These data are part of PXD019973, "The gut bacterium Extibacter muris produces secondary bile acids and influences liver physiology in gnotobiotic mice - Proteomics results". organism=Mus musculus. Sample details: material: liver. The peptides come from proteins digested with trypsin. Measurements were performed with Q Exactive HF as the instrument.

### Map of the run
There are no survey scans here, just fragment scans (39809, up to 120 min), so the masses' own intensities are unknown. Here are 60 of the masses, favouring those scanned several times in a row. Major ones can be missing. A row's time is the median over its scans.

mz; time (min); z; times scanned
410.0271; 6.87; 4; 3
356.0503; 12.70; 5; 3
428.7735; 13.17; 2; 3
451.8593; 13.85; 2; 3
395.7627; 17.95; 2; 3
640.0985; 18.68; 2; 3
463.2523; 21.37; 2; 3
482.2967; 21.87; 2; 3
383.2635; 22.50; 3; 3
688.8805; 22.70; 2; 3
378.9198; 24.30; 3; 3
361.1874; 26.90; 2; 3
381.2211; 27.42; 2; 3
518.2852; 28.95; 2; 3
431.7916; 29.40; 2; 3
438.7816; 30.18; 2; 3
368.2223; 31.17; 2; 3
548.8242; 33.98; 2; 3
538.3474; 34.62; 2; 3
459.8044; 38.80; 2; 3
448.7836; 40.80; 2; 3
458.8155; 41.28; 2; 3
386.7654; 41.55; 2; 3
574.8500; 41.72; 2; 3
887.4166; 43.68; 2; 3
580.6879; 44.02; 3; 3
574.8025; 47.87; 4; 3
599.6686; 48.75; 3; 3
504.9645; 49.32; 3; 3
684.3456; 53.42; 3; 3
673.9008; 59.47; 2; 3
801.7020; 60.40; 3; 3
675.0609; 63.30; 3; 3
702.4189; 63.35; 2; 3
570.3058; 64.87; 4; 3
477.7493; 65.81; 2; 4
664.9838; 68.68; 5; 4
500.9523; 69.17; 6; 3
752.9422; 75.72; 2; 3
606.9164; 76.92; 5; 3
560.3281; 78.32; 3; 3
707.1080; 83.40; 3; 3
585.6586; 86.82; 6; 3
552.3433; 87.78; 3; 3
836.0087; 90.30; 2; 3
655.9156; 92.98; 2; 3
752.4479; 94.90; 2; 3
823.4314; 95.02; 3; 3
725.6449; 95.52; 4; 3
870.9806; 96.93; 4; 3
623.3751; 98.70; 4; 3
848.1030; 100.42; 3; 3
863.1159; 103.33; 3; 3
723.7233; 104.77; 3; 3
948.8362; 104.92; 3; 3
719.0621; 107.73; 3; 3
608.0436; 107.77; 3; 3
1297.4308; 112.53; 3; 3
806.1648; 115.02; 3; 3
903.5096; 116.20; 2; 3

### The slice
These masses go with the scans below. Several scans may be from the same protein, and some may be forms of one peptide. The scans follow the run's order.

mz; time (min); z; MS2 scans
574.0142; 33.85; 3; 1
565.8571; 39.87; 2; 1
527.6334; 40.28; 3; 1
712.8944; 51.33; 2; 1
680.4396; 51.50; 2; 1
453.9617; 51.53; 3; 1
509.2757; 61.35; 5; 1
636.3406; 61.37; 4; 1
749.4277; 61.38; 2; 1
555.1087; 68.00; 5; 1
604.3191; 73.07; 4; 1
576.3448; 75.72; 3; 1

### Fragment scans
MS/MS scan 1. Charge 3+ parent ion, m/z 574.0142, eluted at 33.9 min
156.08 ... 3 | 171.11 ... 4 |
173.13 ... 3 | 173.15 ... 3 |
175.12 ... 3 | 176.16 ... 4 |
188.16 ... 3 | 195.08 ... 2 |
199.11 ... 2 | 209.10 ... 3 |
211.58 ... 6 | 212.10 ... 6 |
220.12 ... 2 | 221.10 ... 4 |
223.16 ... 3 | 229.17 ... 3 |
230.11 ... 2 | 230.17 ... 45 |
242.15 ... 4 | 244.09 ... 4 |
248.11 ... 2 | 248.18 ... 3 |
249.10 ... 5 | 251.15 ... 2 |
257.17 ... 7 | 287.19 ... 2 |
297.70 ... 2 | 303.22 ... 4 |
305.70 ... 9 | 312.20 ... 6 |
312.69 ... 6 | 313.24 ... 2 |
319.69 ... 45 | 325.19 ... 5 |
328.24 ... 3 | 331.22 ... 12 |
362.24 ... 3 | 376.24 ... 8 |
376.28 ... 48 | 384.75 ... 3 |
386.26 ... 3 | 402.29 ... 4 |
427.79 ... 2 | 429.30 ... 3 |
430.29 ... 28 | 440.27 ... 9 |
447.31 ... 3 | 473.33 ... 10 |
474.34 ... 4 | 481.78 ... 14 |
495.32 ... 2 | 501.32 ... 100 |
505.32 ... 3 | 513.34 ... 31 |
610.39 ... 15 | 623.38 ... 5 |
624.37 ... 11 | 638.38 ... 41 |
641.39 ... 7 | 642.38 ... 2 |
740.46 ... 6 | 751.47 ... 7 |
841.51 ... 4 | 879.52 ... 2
Peak annotations: 376.28: y1 +K[TMT6plex], 513.34: y2 +H, 257.17: y2^2, 641.39: y3 +Q, 740.46: y4 +V, 841.51: y5 +T, 331.22: b1 +[TMT6plex]-T, 430.29: b2 +V, 501.32: b3 +A, 638.38: b4 +H, 319.69: b4^2, 751.47: b5 +I, 376.24: b5^2, 879.52: b6 +Q, 440.27: b6^2, 495.32: y2-18, 623.38: y3-18, 624.37: y3-17, 312.69: y3-17^2, 481.78: b7-18^2, 303.22: a1, 402.29: a2, 473.33: a3, 610.39: a4, 171.11: internal VA, 209.10: internal AH, 212.10: internal QT-18, 223.16: internal HI-28, 230.11: internal QT, 242.15: internal IQ, 251.15: internal HI, 230.17: intact tag
Proposed sequence: [TMT6plex]-TVAHIQTVQHK[TMT6plex] [99%]
Protein: Long-chain specific acyl-CoA dehydrogenase, mitochondrial (Acadl, P51174)

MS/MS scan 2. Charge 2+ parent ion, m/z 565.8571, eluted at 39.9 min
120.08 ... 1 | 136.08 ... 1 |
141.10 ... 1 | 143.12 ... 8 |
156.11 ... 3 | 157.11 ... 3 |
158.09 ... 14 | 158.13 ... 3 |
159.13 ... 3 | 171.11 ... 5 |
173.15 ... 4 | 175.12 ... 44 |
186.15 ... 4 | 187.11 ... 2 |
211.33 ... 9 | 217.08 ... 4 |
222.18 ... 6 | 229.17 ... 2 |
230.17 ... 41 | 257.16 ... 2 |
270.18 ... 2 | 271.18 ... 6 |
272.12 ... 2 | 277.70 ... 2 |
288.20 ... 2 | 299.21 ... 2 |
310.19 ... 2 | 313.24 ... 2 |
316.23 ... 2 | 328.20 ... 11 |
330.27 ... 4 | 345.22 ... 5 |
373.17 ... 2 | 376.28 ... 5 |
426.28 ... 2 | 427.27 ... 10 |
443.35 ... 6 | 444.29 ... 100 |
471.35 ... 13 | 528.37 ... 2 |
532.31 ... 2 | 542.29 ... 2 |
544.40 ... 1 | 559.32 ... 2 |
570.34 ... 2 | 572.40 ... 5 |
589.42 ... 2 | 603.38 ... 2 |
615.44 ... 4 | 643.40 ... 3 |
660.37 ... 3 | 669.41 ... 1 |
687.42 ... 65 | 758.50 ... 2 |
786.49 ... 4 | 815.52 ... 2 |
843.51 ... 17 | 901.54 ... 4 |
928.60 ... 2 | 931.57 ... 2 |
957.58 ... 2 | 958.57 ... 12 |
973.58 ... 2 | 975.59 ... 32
Peak annotations: 175.12: y1 +R, 288.20: y2 +I, 345.22: y3 +G, 444.29: y4 +V, 559.32: y5 +D, 660.37: y6 +T, 471.35: b2 +[TMT6plex]-KL, 572.40: b3 +T, 687.42: b4 +D, 786.49: b5 +V, 843.51: b6 +G, 157.11: y1-18, 158.09: y1-17, 271.18: y2-17, 328.20: y3-17, 426.28: y4-18, 427.27: y4-17, 542.29: y5-17, 669.41: b4-18, 330.27: a1, 443.35: a2, 544.40: a3, 758.50: a5, 815.52: a6, 143.12: internal GI-28, 171.11: internal GI, 217.08: internal TD, 270.18: internal VGI, 272.12: internal DVG, 373.17: internal TDVG, 230.17: intact tag
Proposed sequence: [TMT6plex]-KLTDVGIR [70%]; or K[TMT6plex]LTDVGIR [25%]
These differ only in where the modification sits.
Protein: Long-chain specific acyl-CoA dehydrogenase, mitochondrial (Acadl, P51174)

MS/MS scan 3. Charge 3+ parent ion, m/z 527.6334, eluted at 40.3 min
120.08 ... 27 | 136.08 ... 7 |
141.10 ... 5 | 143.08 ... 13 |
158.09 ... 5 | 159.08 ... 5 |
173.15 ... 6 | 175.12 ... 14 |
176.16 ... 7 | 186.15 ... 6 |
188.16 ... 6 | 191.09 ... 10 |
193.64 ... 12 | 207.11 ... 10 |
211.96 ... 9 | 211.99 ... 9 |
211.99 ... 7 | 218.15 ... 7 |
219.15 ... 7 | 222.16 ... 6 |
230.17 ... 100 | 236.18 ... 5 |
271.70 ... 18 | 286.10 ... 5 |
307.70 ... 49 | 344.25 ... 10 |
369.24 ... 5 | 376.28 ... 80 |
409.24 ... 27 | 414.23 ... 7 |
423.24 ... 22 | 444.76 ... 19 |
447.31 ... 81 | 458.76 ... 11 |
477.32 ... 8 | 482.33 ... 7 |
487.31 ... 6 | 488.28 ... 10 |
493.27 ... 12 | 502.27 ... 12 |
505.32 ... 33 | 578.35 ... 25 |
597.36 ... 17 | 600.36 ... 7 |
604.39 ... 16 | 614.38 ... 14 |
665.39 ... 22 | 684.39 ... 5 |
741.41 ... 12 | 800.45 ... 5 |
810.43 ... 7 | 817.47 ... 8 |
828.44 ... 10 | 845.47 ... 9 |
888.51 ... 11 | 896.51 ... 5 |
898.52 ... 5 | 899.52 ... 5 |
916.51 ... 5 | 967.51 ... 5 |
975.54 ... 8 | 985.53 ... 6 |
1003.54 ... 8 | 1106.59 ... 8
Peak annotations: 376.28: y1 +K[TMT6plex], 447.31: y2 +A, 578.35: y3 +M, 665.39: y4 +S, 967.51: y8, 193.64: b1^2 +[TMT6plex]-R, 614.38: b3 +LD, 307.70: b3^2, 845.47: b6 +SGS, 423.24: b6^2, 916.51: b7 +A, 458.76: b7^2, 1003.54: b8 +S, 502.27: b8^2, 482.33: b2-17, 597.36: b3-17, 684.39: b4-17, 741.41: b5-17, 828.44: b6-17, 414.23: b6-18^2, 985.53: b8-18, 493.27: b8-18^2, 817.47: a6, 888.51: a7, 975.54: a8, 159.08: internal SA, 230.17: intact tag
Proposed sequence: [TMT6plex]-RLDSGSASMAK[TMT6plex] [99%]
Protein: Long-chain specific acyl-CoA dehydrogenase, mitochondrial (Acadl, P51174)

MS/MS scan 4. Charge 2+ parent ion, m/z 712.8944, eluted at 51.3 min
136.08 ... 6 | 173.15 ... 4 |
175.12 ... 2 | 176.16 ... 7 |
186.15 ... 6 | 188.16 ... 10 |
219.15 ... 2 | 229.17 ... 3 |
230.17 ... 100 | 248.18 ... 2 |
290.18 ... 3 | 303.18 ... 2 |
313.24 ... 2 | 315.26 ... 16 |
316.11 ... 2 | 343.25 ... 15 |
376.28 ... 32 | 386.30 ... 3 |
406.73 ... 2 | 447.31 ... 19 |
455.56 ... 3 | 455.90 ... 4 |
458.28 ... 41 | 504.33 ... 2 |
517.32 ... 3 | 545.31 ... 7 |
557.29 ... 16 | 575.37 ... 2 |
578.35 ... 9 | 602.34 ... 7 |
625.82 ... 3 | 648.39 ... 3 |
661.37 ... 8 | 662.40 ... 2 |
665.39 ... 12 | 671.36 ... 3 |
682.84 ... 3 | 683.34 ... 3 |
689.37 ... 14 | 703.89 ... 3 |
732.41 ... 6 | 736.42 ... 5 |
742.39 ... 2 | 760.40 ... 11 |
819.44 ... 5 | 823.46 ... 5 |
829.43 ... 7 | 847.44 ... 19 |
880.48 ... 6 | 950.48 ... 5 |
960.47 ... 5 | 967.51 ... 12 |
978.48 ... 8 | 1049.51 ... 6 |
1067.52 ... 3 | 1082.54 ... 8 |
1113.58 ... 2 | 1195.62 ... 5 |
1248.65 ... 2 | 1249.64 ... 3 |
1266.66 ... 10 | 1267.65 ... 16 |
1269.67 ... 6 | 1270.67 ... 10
Compared with scan 3, this peptide measures about 156.10 Da lighter. Recurring here: scan 3's y1, y2, y3, y4 and y8. Moved by the same mass: that scan's b3 to 458.28 (b2 here), b6 to 689.37 (b5 here), b7 to 760.40 (b6 here), b8 to 847.44 (b7 here).
Peak annotations: 376.28: y1 +K[TMT6plex], 447.31: y2 +A, 578.35: y3 +M, 665.39: y4 +S, 736.42: y5 +A, 823.46: y6 +S, 880.48: y7 +G, 967.51: y8 +S, 1082.54: y9 +D, 343.25: b1 +[TMT6plex]-L, 458.28: b2 +D, 545.31: b3 +S, 602.34: b4 +G, 689.37: b5 +S, 760.40: b6 +A, 847.44: b7 +S, 978.48: b8 +M, 1049.51: b9 +A, 950.48: y8-17, 671.36: b5-18, 742.39: b6-18, 829.43: b7-18, 960.47: b8-18, 315.26: a1, 517.32: a3, 661.37: a5, 732.41: a6, 819.44: a7, 703.89: parent-18^2, 230.17: intact tag
Proposed sequence: [TMT6plex]-LDSGSASMAK[TMT6plex] [99%]
Protein: Long-chain specific acyl-CoA dehydrogenase, mitochondrial (Acadl, P51174)

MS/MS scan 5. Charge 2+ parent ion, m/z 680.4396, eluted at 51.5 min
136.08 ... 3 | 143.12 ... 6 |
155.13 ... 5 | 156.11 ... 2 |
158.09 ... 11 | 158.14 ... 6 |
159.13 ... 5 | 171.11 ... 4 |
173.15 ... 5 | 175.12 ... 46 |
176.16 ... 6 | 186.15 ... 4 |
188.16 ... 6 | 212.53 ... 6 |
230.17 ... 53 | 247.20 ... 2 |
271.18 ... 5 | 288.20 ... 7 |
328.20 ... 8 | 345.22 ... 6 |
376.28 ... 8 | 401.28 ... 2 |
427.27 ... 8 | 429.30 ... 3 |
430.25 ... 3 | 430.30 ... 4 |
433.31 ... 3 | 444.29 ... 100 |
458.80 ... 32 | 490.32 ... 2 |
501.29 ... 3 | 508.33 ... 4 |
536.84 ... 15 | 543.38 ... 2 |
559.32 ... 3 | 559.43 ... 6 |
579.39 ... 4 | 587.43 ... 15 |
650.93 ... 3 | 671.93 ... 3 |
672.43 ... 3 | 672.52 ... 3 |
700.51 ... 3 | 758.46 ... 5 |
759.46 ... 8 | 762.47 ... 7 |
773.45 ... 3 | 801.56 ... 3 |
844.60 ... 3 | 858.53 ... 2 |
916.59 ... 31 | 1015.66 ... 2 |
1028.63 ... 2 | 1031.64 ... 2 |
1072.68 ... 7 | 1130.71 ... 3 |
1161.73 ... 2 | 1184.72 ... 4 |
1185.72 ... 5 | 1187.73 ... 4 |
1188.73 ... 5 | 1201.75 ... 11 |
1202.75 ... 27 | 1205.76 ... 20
Peak annotations: 175.12: y1 +R, 288.20: y2 +I, 345.22: y3 +G, 444.29: y4 +V, 559.32: y5 +D, 773.45: y7 +LT, 587.43: b1 +[TMT6plex]-K[TMT6plex], 700.51: b2 +L, 801.56: b3 +T, 916.59: b4 +D, 458.80: b4^2, 1015.66: b5 +V, 508.33: b5^2, 1072.68: b6 +G, 536.84: b6^2, 158.09: y1-17, 271.18: y2-17, 328.20: y3-17, 427.27: y4-17, 559.43: a1, 672.52: a2, 671.93: parent-17^2, 143.12: internal GI-28, 171.11: internal GI, 230.17: intact tag
Proposed sequence: [TMT6plex]-K[TMT6plex]LTDVGIR [99%]
Protein: Long-chain specific acyl-CoA dehydrogenase, mitochondrial (Acadl, P51174)

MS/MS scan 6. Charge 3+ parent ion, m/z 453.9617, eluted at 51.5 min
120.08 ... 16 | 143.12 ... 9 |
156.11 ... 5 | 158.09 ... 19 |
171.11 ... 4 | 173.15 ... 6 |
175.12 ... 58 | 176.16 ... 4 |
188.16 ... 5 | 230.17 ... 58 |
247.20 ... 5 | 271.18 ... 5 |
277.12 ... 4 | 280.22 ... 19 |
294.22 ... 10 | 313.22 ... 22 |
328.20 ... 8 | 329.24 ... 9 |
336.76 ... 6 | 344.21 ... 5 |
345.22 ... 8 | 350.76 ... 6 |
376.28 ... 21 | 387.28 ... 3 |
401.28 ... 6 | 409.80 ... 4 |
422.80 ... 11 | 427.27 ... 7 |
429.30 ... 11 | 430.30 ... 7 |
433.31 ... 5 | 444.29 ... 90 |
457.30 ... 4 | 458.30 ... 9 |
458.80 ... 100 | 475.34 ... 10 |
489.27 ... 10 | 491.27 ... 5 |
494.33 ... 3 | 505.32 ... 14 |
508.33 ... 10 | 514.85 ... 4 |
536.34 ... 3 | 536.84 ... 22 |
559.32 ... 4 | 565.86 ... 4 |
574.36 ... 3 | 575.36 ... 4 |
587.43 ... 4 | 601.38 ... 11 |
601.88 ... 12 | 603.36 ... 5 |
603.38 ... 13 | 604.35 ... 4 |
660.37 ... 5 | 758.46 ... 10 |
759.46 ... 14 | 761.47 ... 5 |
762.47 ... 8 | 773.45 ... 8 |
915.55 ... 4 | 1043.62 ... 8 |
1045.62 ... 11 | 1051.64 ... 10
The same neutral mass as scan 5, in a different charge state and at about the same time. Recurring here: that scan's b4^2, b5^2, b6^2, y1, y3, y4, y5 and y7.
Peak annotations: 175.12: y1 +R, 345.22: y3 +GI, 444.29: y4 +V, 559.32: y5 +D, 660.37: y6 +T, 773.45: y7 +L, 587.43: b1 +[TMT6plex]-K[TMT6plex], 294.22: b1^2, 350.76: b2^2 +L, 401.28: b3^2 +T, 458.80: b4^2 +D, 508.33: b5^2 +V, 536.84: b6^2 +G, 158.09: y1-17, 271.18: y2-17, 328.20: y3-17, 427.27: y4-17, 143.12: internal GI-28, 171.11: internal GI, 230.17: intact tag
Proposed sequence: [TMT6plex]-K[TMT6plex]LTDVGIR [99%]
Protein: Long-chain specific acyl-CoA dehydrogenase, mitochondrial (Acadl, P51174)

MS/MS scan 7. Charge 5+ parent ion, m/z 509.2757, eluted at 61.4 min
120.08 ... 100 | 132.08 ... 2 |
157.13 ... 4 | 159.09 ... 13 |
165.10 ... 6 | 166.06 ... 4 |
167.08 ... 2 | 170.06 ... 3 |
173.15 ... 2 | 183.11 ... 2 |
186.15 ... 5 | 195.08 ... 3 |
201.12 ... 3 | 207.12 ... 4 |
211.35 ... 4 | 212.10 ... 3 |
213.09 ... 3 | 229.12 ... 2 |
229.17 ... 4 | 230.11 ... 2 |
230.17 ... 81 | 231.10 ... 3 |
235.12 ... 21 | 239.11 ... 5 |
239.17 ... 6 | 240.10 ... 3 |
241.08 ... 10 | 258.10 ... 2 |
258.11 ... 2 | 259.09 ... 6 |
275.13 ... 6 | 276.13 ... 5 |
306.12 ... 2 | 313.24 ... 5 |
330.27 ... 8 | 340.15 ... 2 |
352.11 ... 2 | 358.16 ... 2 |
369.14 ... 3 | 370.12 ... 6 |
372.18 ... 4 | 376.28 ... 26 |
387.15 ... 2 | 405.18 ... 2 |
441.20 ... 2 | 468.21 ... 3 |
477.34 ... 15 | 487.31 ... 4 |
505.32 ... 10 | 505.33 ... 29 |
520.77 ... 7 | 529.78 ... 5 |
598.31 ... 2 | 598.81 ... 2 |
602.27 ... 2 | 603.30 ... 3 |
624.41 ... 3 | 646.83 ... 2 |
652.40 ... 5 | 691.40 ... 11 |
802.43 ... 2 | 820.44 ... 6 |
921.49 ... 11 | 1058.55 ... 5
Peak annotations: 376.28: y1 +K[TMT6plex], 505.32: y2 +E, 691.40: y3 +W, 820.44: y4 +E, 921.49: y5 +T, 1058.55: y6 +H, 529.78: y6^2, 598.31: y7^2 +H, 646.83: y8^2 +P, 505.33: b2 +K[TMT6plex]F, 652.40: b3 +F, 487.31: y2-18, 802.43: y4-18, 520.77: y6-18^2, 330.27: a1, 477.34: a2, 624.41: a3, 201.12: internal EV-28, 207.12: internal PH-28, 213.09: internal TE-18, 229.12: internal EV, 230.11: internal QE-28, 231.10: internal TE, 235.12: internal PH, 239.11: internal HT, 240.10: internal QE-18, 241.08: internal EE-18, 258.11: internal QE, 259.09: internal EE, 275.13: internal HH, 276.13: internal FQ, 340.15: internal EEV-18, 358.16: internal EEV, 369.14: internal QEE-18, 372.18: internal PHH, 387.15: internal QEE, 405.18: internal FQE, 602.27: internal PHHTE, 120.08: imm F, 159.09: imm W, 230.17: intact tag, 598.81: y7^2 M+1
Proposed sequence: K[TMT6plex]FFQEEVIPHHTEWEK[TMT6plex] [80%]; or [TMT6plex]-KFFQEEVIPHHTEWEK[TMT6plex] [20%]
These differ only in where the modification sits.
Protein: Long-chain specific acyl-CoA dehydrogenase, mitochondrial (Acadl, P51174)

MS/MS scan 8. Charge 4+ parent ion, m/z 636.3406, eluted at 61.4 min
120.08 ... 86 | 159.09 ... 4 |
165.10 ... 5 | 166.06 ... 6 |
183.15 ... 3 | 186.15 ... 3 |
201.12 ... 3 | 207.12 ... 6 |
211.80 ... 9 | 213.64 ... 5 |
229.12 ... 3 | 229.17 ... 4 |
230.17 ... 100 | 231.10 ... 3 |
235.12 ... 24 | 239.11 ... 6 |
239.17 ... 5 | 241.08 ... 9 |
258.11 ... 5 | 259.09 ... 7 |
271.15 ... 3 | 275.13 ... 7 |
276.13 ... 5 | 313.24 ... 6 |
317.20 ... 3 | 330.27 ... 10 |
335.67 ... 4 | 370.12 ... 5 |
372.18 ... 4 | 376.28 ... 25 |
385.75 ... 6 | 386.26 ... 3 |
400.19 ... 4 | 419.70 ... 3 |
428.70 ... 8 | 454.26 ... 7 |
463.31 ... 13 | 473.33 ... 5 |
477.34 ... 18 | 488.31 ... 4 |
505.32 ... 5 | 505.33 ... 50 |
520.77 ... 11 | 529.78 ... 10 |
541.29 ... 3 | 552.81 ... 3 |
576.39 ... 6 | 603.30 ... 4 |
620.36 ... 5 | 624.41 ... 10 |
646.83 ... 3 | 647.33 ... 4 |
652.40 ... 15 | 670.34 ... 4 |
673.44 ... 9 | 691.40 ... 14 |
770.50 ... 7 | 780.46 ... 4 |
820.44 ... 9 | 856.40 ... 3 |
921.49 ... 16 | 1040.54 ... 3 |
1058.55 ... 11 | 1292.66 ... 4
Peak annotations: 376.28: y1 +K[TMT6plex], 505.32: y2 +E, 691.40: y3 +W, 820.44: y4 +E, 921.49: y5 +T, 1058.55: y6 +H, 529.78: y6^2, 1292.66: y8 +PH, 646.83: y8^2, 505.33: b2 +K[TMT6plex]F, 652.40: b3 +F, 780.46: b4 +Q, 541.29: b11^3, 1040.54: y6-18, 520.77: y6-18^2, 488.31: b2-17, 330.27: a1, 477.34: a2, 624.41: a3, 201.12: internal EV-28, 207.12: internal PH-28, 229.12: internal EV, 231.10: internal TE, 235.12: internal PH, 239.11: internal HT, 241.08: internal EE-18, 258.11: internal QE, 259.09: internal EE, 275.13: internal HH, 276.13: internal FQ, 372.18: internal PHH, 120.08: imm F, 159.09: imm W, 230.17: intact tag, 647.33: y8^2 M+1
Proposed sequence: K[TMT6plex]FFQEEVIPHHTEWEK[TMT6plex] [95%]
Protein: Long-chain specific acyl-CoA dehydrogenase, mitochondrial (Acadl, P51174)

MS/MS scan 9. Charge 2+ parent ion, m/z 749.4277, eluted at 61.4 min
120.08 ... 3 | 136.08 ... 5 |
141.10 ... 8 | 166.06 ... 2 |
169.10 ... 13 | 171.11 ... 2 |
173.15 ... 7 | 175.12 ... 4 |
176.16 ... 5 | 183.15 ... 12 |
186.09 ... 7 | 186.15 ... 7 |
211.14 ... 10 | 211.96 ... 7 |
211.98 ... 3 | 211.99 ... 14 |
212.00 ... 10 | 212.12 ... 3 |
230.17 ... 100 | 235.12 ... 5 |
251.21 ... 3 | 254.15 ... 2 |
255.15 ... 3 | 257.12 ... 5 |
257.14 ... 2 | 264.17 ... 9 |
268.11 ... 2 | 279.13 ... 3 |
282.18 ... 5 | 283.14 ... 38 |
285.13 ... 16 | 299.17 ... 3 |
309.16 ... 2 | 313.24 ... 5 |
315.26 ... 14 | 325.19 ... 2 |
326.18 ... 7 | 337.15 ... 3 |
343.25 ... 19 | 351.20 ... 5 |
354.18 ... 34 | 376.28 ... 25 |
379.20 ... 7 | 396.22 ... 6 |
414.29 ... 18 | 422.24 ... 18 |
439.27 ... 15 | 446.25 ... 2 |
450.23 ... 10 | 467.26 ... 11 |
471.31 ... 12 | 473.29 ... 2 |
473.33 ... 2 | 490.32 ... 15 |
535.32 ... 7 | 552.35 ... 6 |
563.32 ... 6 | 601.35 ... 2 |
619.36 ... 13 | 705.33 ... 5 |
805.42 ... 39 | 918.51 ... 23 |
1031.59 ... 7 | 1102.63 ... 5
Peak annotations: 376.28: y1 +K[TMT6plex], 490.32: y2 +N, 619.36: y3 +E, 805.42: y5 +GE, 918.51: y6 +L, 1031.59: y7 +L, 1102.63: y8 +A, 211.14: b2 +LP, 282.18: b3 +A, 396.22: b4 +N, 467.26: b5 +A, 473.29: y2-17, 601.35: y3-18, 264.17: b3-18, 379.20: b4-17, 450.23: b5-17, 563.32: b6-17, 183.15: a2, 439.27: a5, 257.12: internal ANA, 283.14: internal PAN, 299.17: internal NAL, 354.18: internal PANA, 230.17: intact tag
Proposed sequence: LPANALLGEENK[TMT6plex] [99%]
Protein: Long-chain specific acyl-CoA dehydrogenase, mitochondrial (Acadl, P51174)

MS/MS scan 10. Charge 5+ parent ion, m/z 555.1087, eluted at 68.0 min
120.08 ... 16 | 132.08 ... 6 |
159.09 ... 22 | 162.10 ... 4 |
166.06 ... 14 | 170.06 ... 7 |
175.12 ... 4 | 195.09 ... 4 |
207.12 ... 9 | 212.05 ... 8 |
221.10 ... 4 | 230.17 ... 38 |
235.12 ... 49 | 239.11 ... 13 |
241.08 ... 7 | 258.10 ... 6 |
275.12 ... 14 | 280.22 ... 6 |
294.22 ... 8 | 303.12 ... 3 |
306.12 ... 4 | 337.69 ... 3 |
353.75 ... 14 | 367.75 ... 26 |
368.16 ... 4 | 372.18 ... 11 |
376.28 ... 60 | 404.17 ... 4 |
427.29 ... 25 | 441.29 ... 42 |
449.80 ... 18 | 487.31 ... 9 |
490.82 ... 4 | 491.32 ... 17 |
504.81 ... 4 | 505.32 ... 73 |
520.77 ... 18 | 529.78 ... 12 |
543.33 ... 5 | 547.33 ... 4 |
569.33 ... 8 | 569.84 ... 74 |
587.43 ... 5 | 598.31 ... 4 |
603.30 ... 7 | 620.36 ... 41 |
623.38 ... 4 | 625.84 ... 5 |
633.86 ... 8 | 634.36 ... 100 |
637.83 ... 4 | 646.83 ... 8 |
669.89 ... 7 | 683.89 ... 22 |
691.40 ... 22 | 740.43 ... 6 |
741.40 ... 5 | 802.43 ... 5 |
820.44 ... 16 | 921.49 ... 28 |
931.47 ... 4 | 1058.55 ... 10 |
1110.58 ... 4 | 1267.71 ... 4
Compared with scan 8, this peptide measures about 229.17 Da heavier. Shared peaks include scan 8's y1, y2, y3, y4, y5, y6, y6^2 and y8^2.
Peak annotations: 376.28: y1 +K[TMT6plex], 505.32: y2 +E, 691.40: y3 +W, 820.44: y4 +E, 921.49: y5 +T, 1058.55: y6 +H, 529.78: y6^2, 598.31: y7^2 +H, 646.83: y8^2 +P, 587.43: b1 +[TMT6plex]-K[TMT6plex], 294.22: b1^2, 367.75: b2^2 +F, 441.29: b3^2 +F, 569.84: b5^2 +QE, 1267.71: b6 +E, 634.36: b6^2, 683.89: b7^2 +V, 740.43: b8^2 +I, 487.31: y2-18, 337.69: y3-17^2, 802.43: y4-18, 520.77: y6-18^2, 637.83: y8-18^2, 625.84: b6-17^2, 207.12: internal PH-28, 221.10: internal HT-18, 235.12: internal PH, 239.11: internal HT, 275.12: internal HH, 368.16: internal HTE, 372.18: internal PHH, 120.08: imm F, 159.09: imm W, 230.17: intact tag
Proposed sequence: [TMT6plex]-K[TMT6plex]FFQEEVIPHHTEWEK[TMT6plex] [99%]
Protein: Long-chain specific acyl-CoA dehydrogenase, mitochondrial (Acadl, P51174)

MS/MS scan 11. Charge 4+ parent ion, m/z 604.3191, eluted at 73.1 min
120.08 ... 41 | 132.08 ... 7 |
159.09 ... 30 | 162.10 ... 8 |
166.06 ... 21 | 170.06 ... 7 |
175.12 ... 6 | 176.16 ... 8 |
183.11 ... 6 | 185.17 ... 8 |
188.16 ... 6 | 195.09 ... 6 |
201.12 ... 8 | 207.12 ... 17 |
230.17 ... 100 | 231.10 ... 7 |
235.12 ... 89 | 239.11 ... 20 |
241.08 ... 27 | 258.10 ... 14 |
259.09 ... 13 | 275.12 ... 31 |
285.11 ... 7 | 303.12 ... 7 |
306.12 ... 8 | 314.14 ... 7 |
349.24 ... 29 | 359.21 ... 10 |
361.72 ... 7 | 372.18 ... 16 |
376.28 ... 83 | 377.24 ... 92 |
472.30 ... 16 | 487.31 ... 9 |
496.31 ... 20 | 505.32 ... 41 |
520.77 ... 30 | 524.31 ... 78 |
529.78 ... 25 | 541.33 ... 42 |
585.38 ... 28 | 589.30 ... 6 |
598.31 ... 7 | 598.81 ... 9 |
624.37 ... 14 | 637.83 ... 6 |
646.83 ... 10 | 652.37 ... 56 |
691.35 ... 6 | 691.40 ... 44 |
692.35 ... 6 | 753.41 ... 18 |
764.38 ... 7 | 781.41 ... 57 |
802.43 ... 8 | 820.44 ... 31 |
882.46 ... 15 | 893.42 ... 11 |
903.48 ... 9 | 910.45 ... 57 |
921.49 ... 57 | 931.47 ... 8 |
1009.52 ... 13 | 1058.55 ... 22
Relative to scan 8, this peptide measures about 128.09 Da lighter. Recurring here: that scan's y1, y2, y3, y4, y5, y6, y6^2 and y8^2. Shifted by that mass: that scan's b2 to 377.24 (b1 here), b3 to 524.31 (b2 here), b4 to 652.37 (b3 here).
Peak annotations: 376.28: y1 +K[TMT6plex], 505.32: y2 +E, 691.40: y3 +W, 820.44: y4 +E, 921.49: y5 +T, 1058.55: y6 +H, 529.78: y6^2, 598.31: y7^2 +H, 646.83: y8^2 +P, 377.24: b1 +[TMT6plex]-F, 524.31: b2 +F, 652.37: b3 +Q, 781.41: b4 +E, 910.45: b5 +E, 1009.52: b6 +V, 487.31: y2-18, 802.43: y4-18, 903.48: y5-18, 520.77: y6-18^2, 589.30: y7-18^2, 637.83: y8-18^2, 764.38: b4-17, 893.42: b5-17, 349.24: a1, 496.31: a2, 624.37: a3, 753.41: a4, 882.46: a5, 207.12: internal PH-28, 231.10: internal TE, 235.12: internal PH, 239.11: internal HT, 241.08: internal EE-18, 259.09: internal EE, 275.12: internal HH, 372.18: internal PHH, 120.08: imm F, 159.09: imm W, 230.17: intact tag, 598.81: y7^2 M+1
Proposed sequence: [TMT6plex]-FFQEEVIPHHTEWEK[TMT6plex] [99%]
Protein: Long-chain specific acyl-CoA dehydrogenase, mitochondrial (Acadl, P51174)

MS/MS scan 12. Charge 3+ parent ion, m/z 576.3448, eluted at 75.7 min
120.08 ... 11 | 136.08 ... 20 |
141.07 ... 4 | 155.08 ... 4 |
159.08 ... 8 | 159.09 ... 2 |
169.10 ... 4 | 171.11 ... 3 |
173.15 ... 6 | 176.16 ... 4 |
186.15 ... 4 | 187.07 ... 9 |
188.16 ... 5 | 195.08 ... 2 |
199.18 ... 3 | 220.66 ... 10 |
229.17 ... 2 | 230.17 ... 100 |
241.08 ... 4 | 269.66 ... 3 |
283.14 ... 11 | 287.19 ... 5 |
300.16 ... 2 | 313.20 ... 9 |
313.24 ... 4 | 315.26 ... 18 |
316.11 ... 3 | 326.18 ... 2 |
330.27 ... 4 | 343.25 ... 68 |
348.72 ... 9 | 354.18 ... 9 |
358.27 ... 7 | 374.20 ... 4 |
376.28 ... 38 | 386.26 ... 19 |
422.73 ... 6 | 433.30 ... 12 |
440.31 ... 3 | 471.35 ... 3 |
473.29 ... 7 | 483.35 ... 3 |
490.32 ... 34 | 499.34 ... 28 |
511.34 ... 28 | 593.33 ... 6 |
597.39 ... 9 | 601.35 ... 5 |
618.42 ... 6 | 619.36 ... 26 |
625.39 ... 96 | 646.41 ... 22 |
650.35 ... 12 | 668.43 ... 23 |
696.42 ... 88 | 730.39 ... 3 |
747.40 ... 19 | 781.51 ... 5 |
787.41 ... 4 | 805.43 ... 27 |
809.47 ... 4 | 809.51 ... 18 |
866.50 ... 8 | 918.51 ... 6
Relative to scan 9, the neutral mass is about 229.17 Da heavier. The peaks in common include scan 9's y1, y2, y3, y5 and y6. Moved by the same mass: scan 9's b2 to 440.31, b3 to 511.34, b4 to 625.39, b5 to 696.42.
Peak annotations: 376.28: y1 +K[TMT6plex], 490.32: y2 +N, 619.36: y3 +E, 805.43: y5 +GE, 918.51: y6 +L, 343.25: b1 +[TMT6plex]-L, 440.31: b2 +P, 511.34: b3 +A, 625.39: b4 +N, 696.42: b5 +A, 809.51: b6 +L, 358.27: y1-18, 473.29: y2-17, 601.35: y3-18, 730.39: y4-18, 787.41: y5-18, 315.26: a1, 483.35: a3, 597.39: a4, 668.43: a5, 781.51: a6, 159.08: internal GE-28, 169.10: internal PA, 171.11: internal LG, 187.07: internal GE, 283.14: internal PAN, 300.16: internal LGE, 316.11: internal GEE, 354.18: internal PANA, 230.17: intact tag
Proposed sequence: [TMT6plex]-LPANALLGEENK[TMT6plex] [90%]
Protein: Long-chain specific acyl-CoA dehydrogenase, mitochondrial (Acadl, P51174)

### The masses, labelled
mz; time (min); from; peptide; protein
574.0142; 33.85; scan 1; [TMT6plex]-TVAHIQTVQHK[TMT6plex]; Acadl
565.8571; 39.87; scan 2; [TMT6plex]-KLTDVGIR (site uncertain); Acadl
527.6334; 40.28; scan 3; [TMT6plex]-RLDSGSASMAK[TMT6plex]; Acadl
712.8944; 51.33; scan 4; [TMT6plex]-LDSGSASMAK[TMT6plex]; Acadl
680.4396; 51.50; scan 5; [TMT6plex]-K[TMT6plex]LTDVGIR; Acadl
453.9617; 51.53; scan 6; [TMT6plex]-K[TMT6plex]LTDVGIR; Acadl
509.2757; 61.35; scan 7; K[TMT6plex]FFQEEVIPHHTEWEK[TMT6plex] (site uncertain); Acadl
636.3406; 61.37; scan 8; K[TMT6plex]FFQEEVIPHHTEWEK[TMT6plex]; Acadl
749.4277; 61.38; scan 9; LPANALLGEENK[TMT6plex]; Acadl
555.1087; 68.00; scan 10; [TMT6plex]-K[TMT6plex]FFQEEVIPHHTEWEK[TMT6plex]; Acadl
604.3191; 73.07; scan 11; [TMT6plex]-FFQEEVIPHHTEWEK[TMT6plex]; Acadl
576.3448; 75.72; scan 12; [TMT6plex]-LPANALLGEENK[TMT6plex]; Acadl

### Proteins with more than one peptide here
- Scans 1, 2, 3, 4, 5, 6, 7, 8, 9, 10, 11 and 12: 7 peptides of Long-chain specific acyl-CoA dehydrogenase, mitochondrial (Acadl, P51174). These scans cover residues 43-50, 66-81, 268-279, 323-333 and 359-369 of its 430 residues.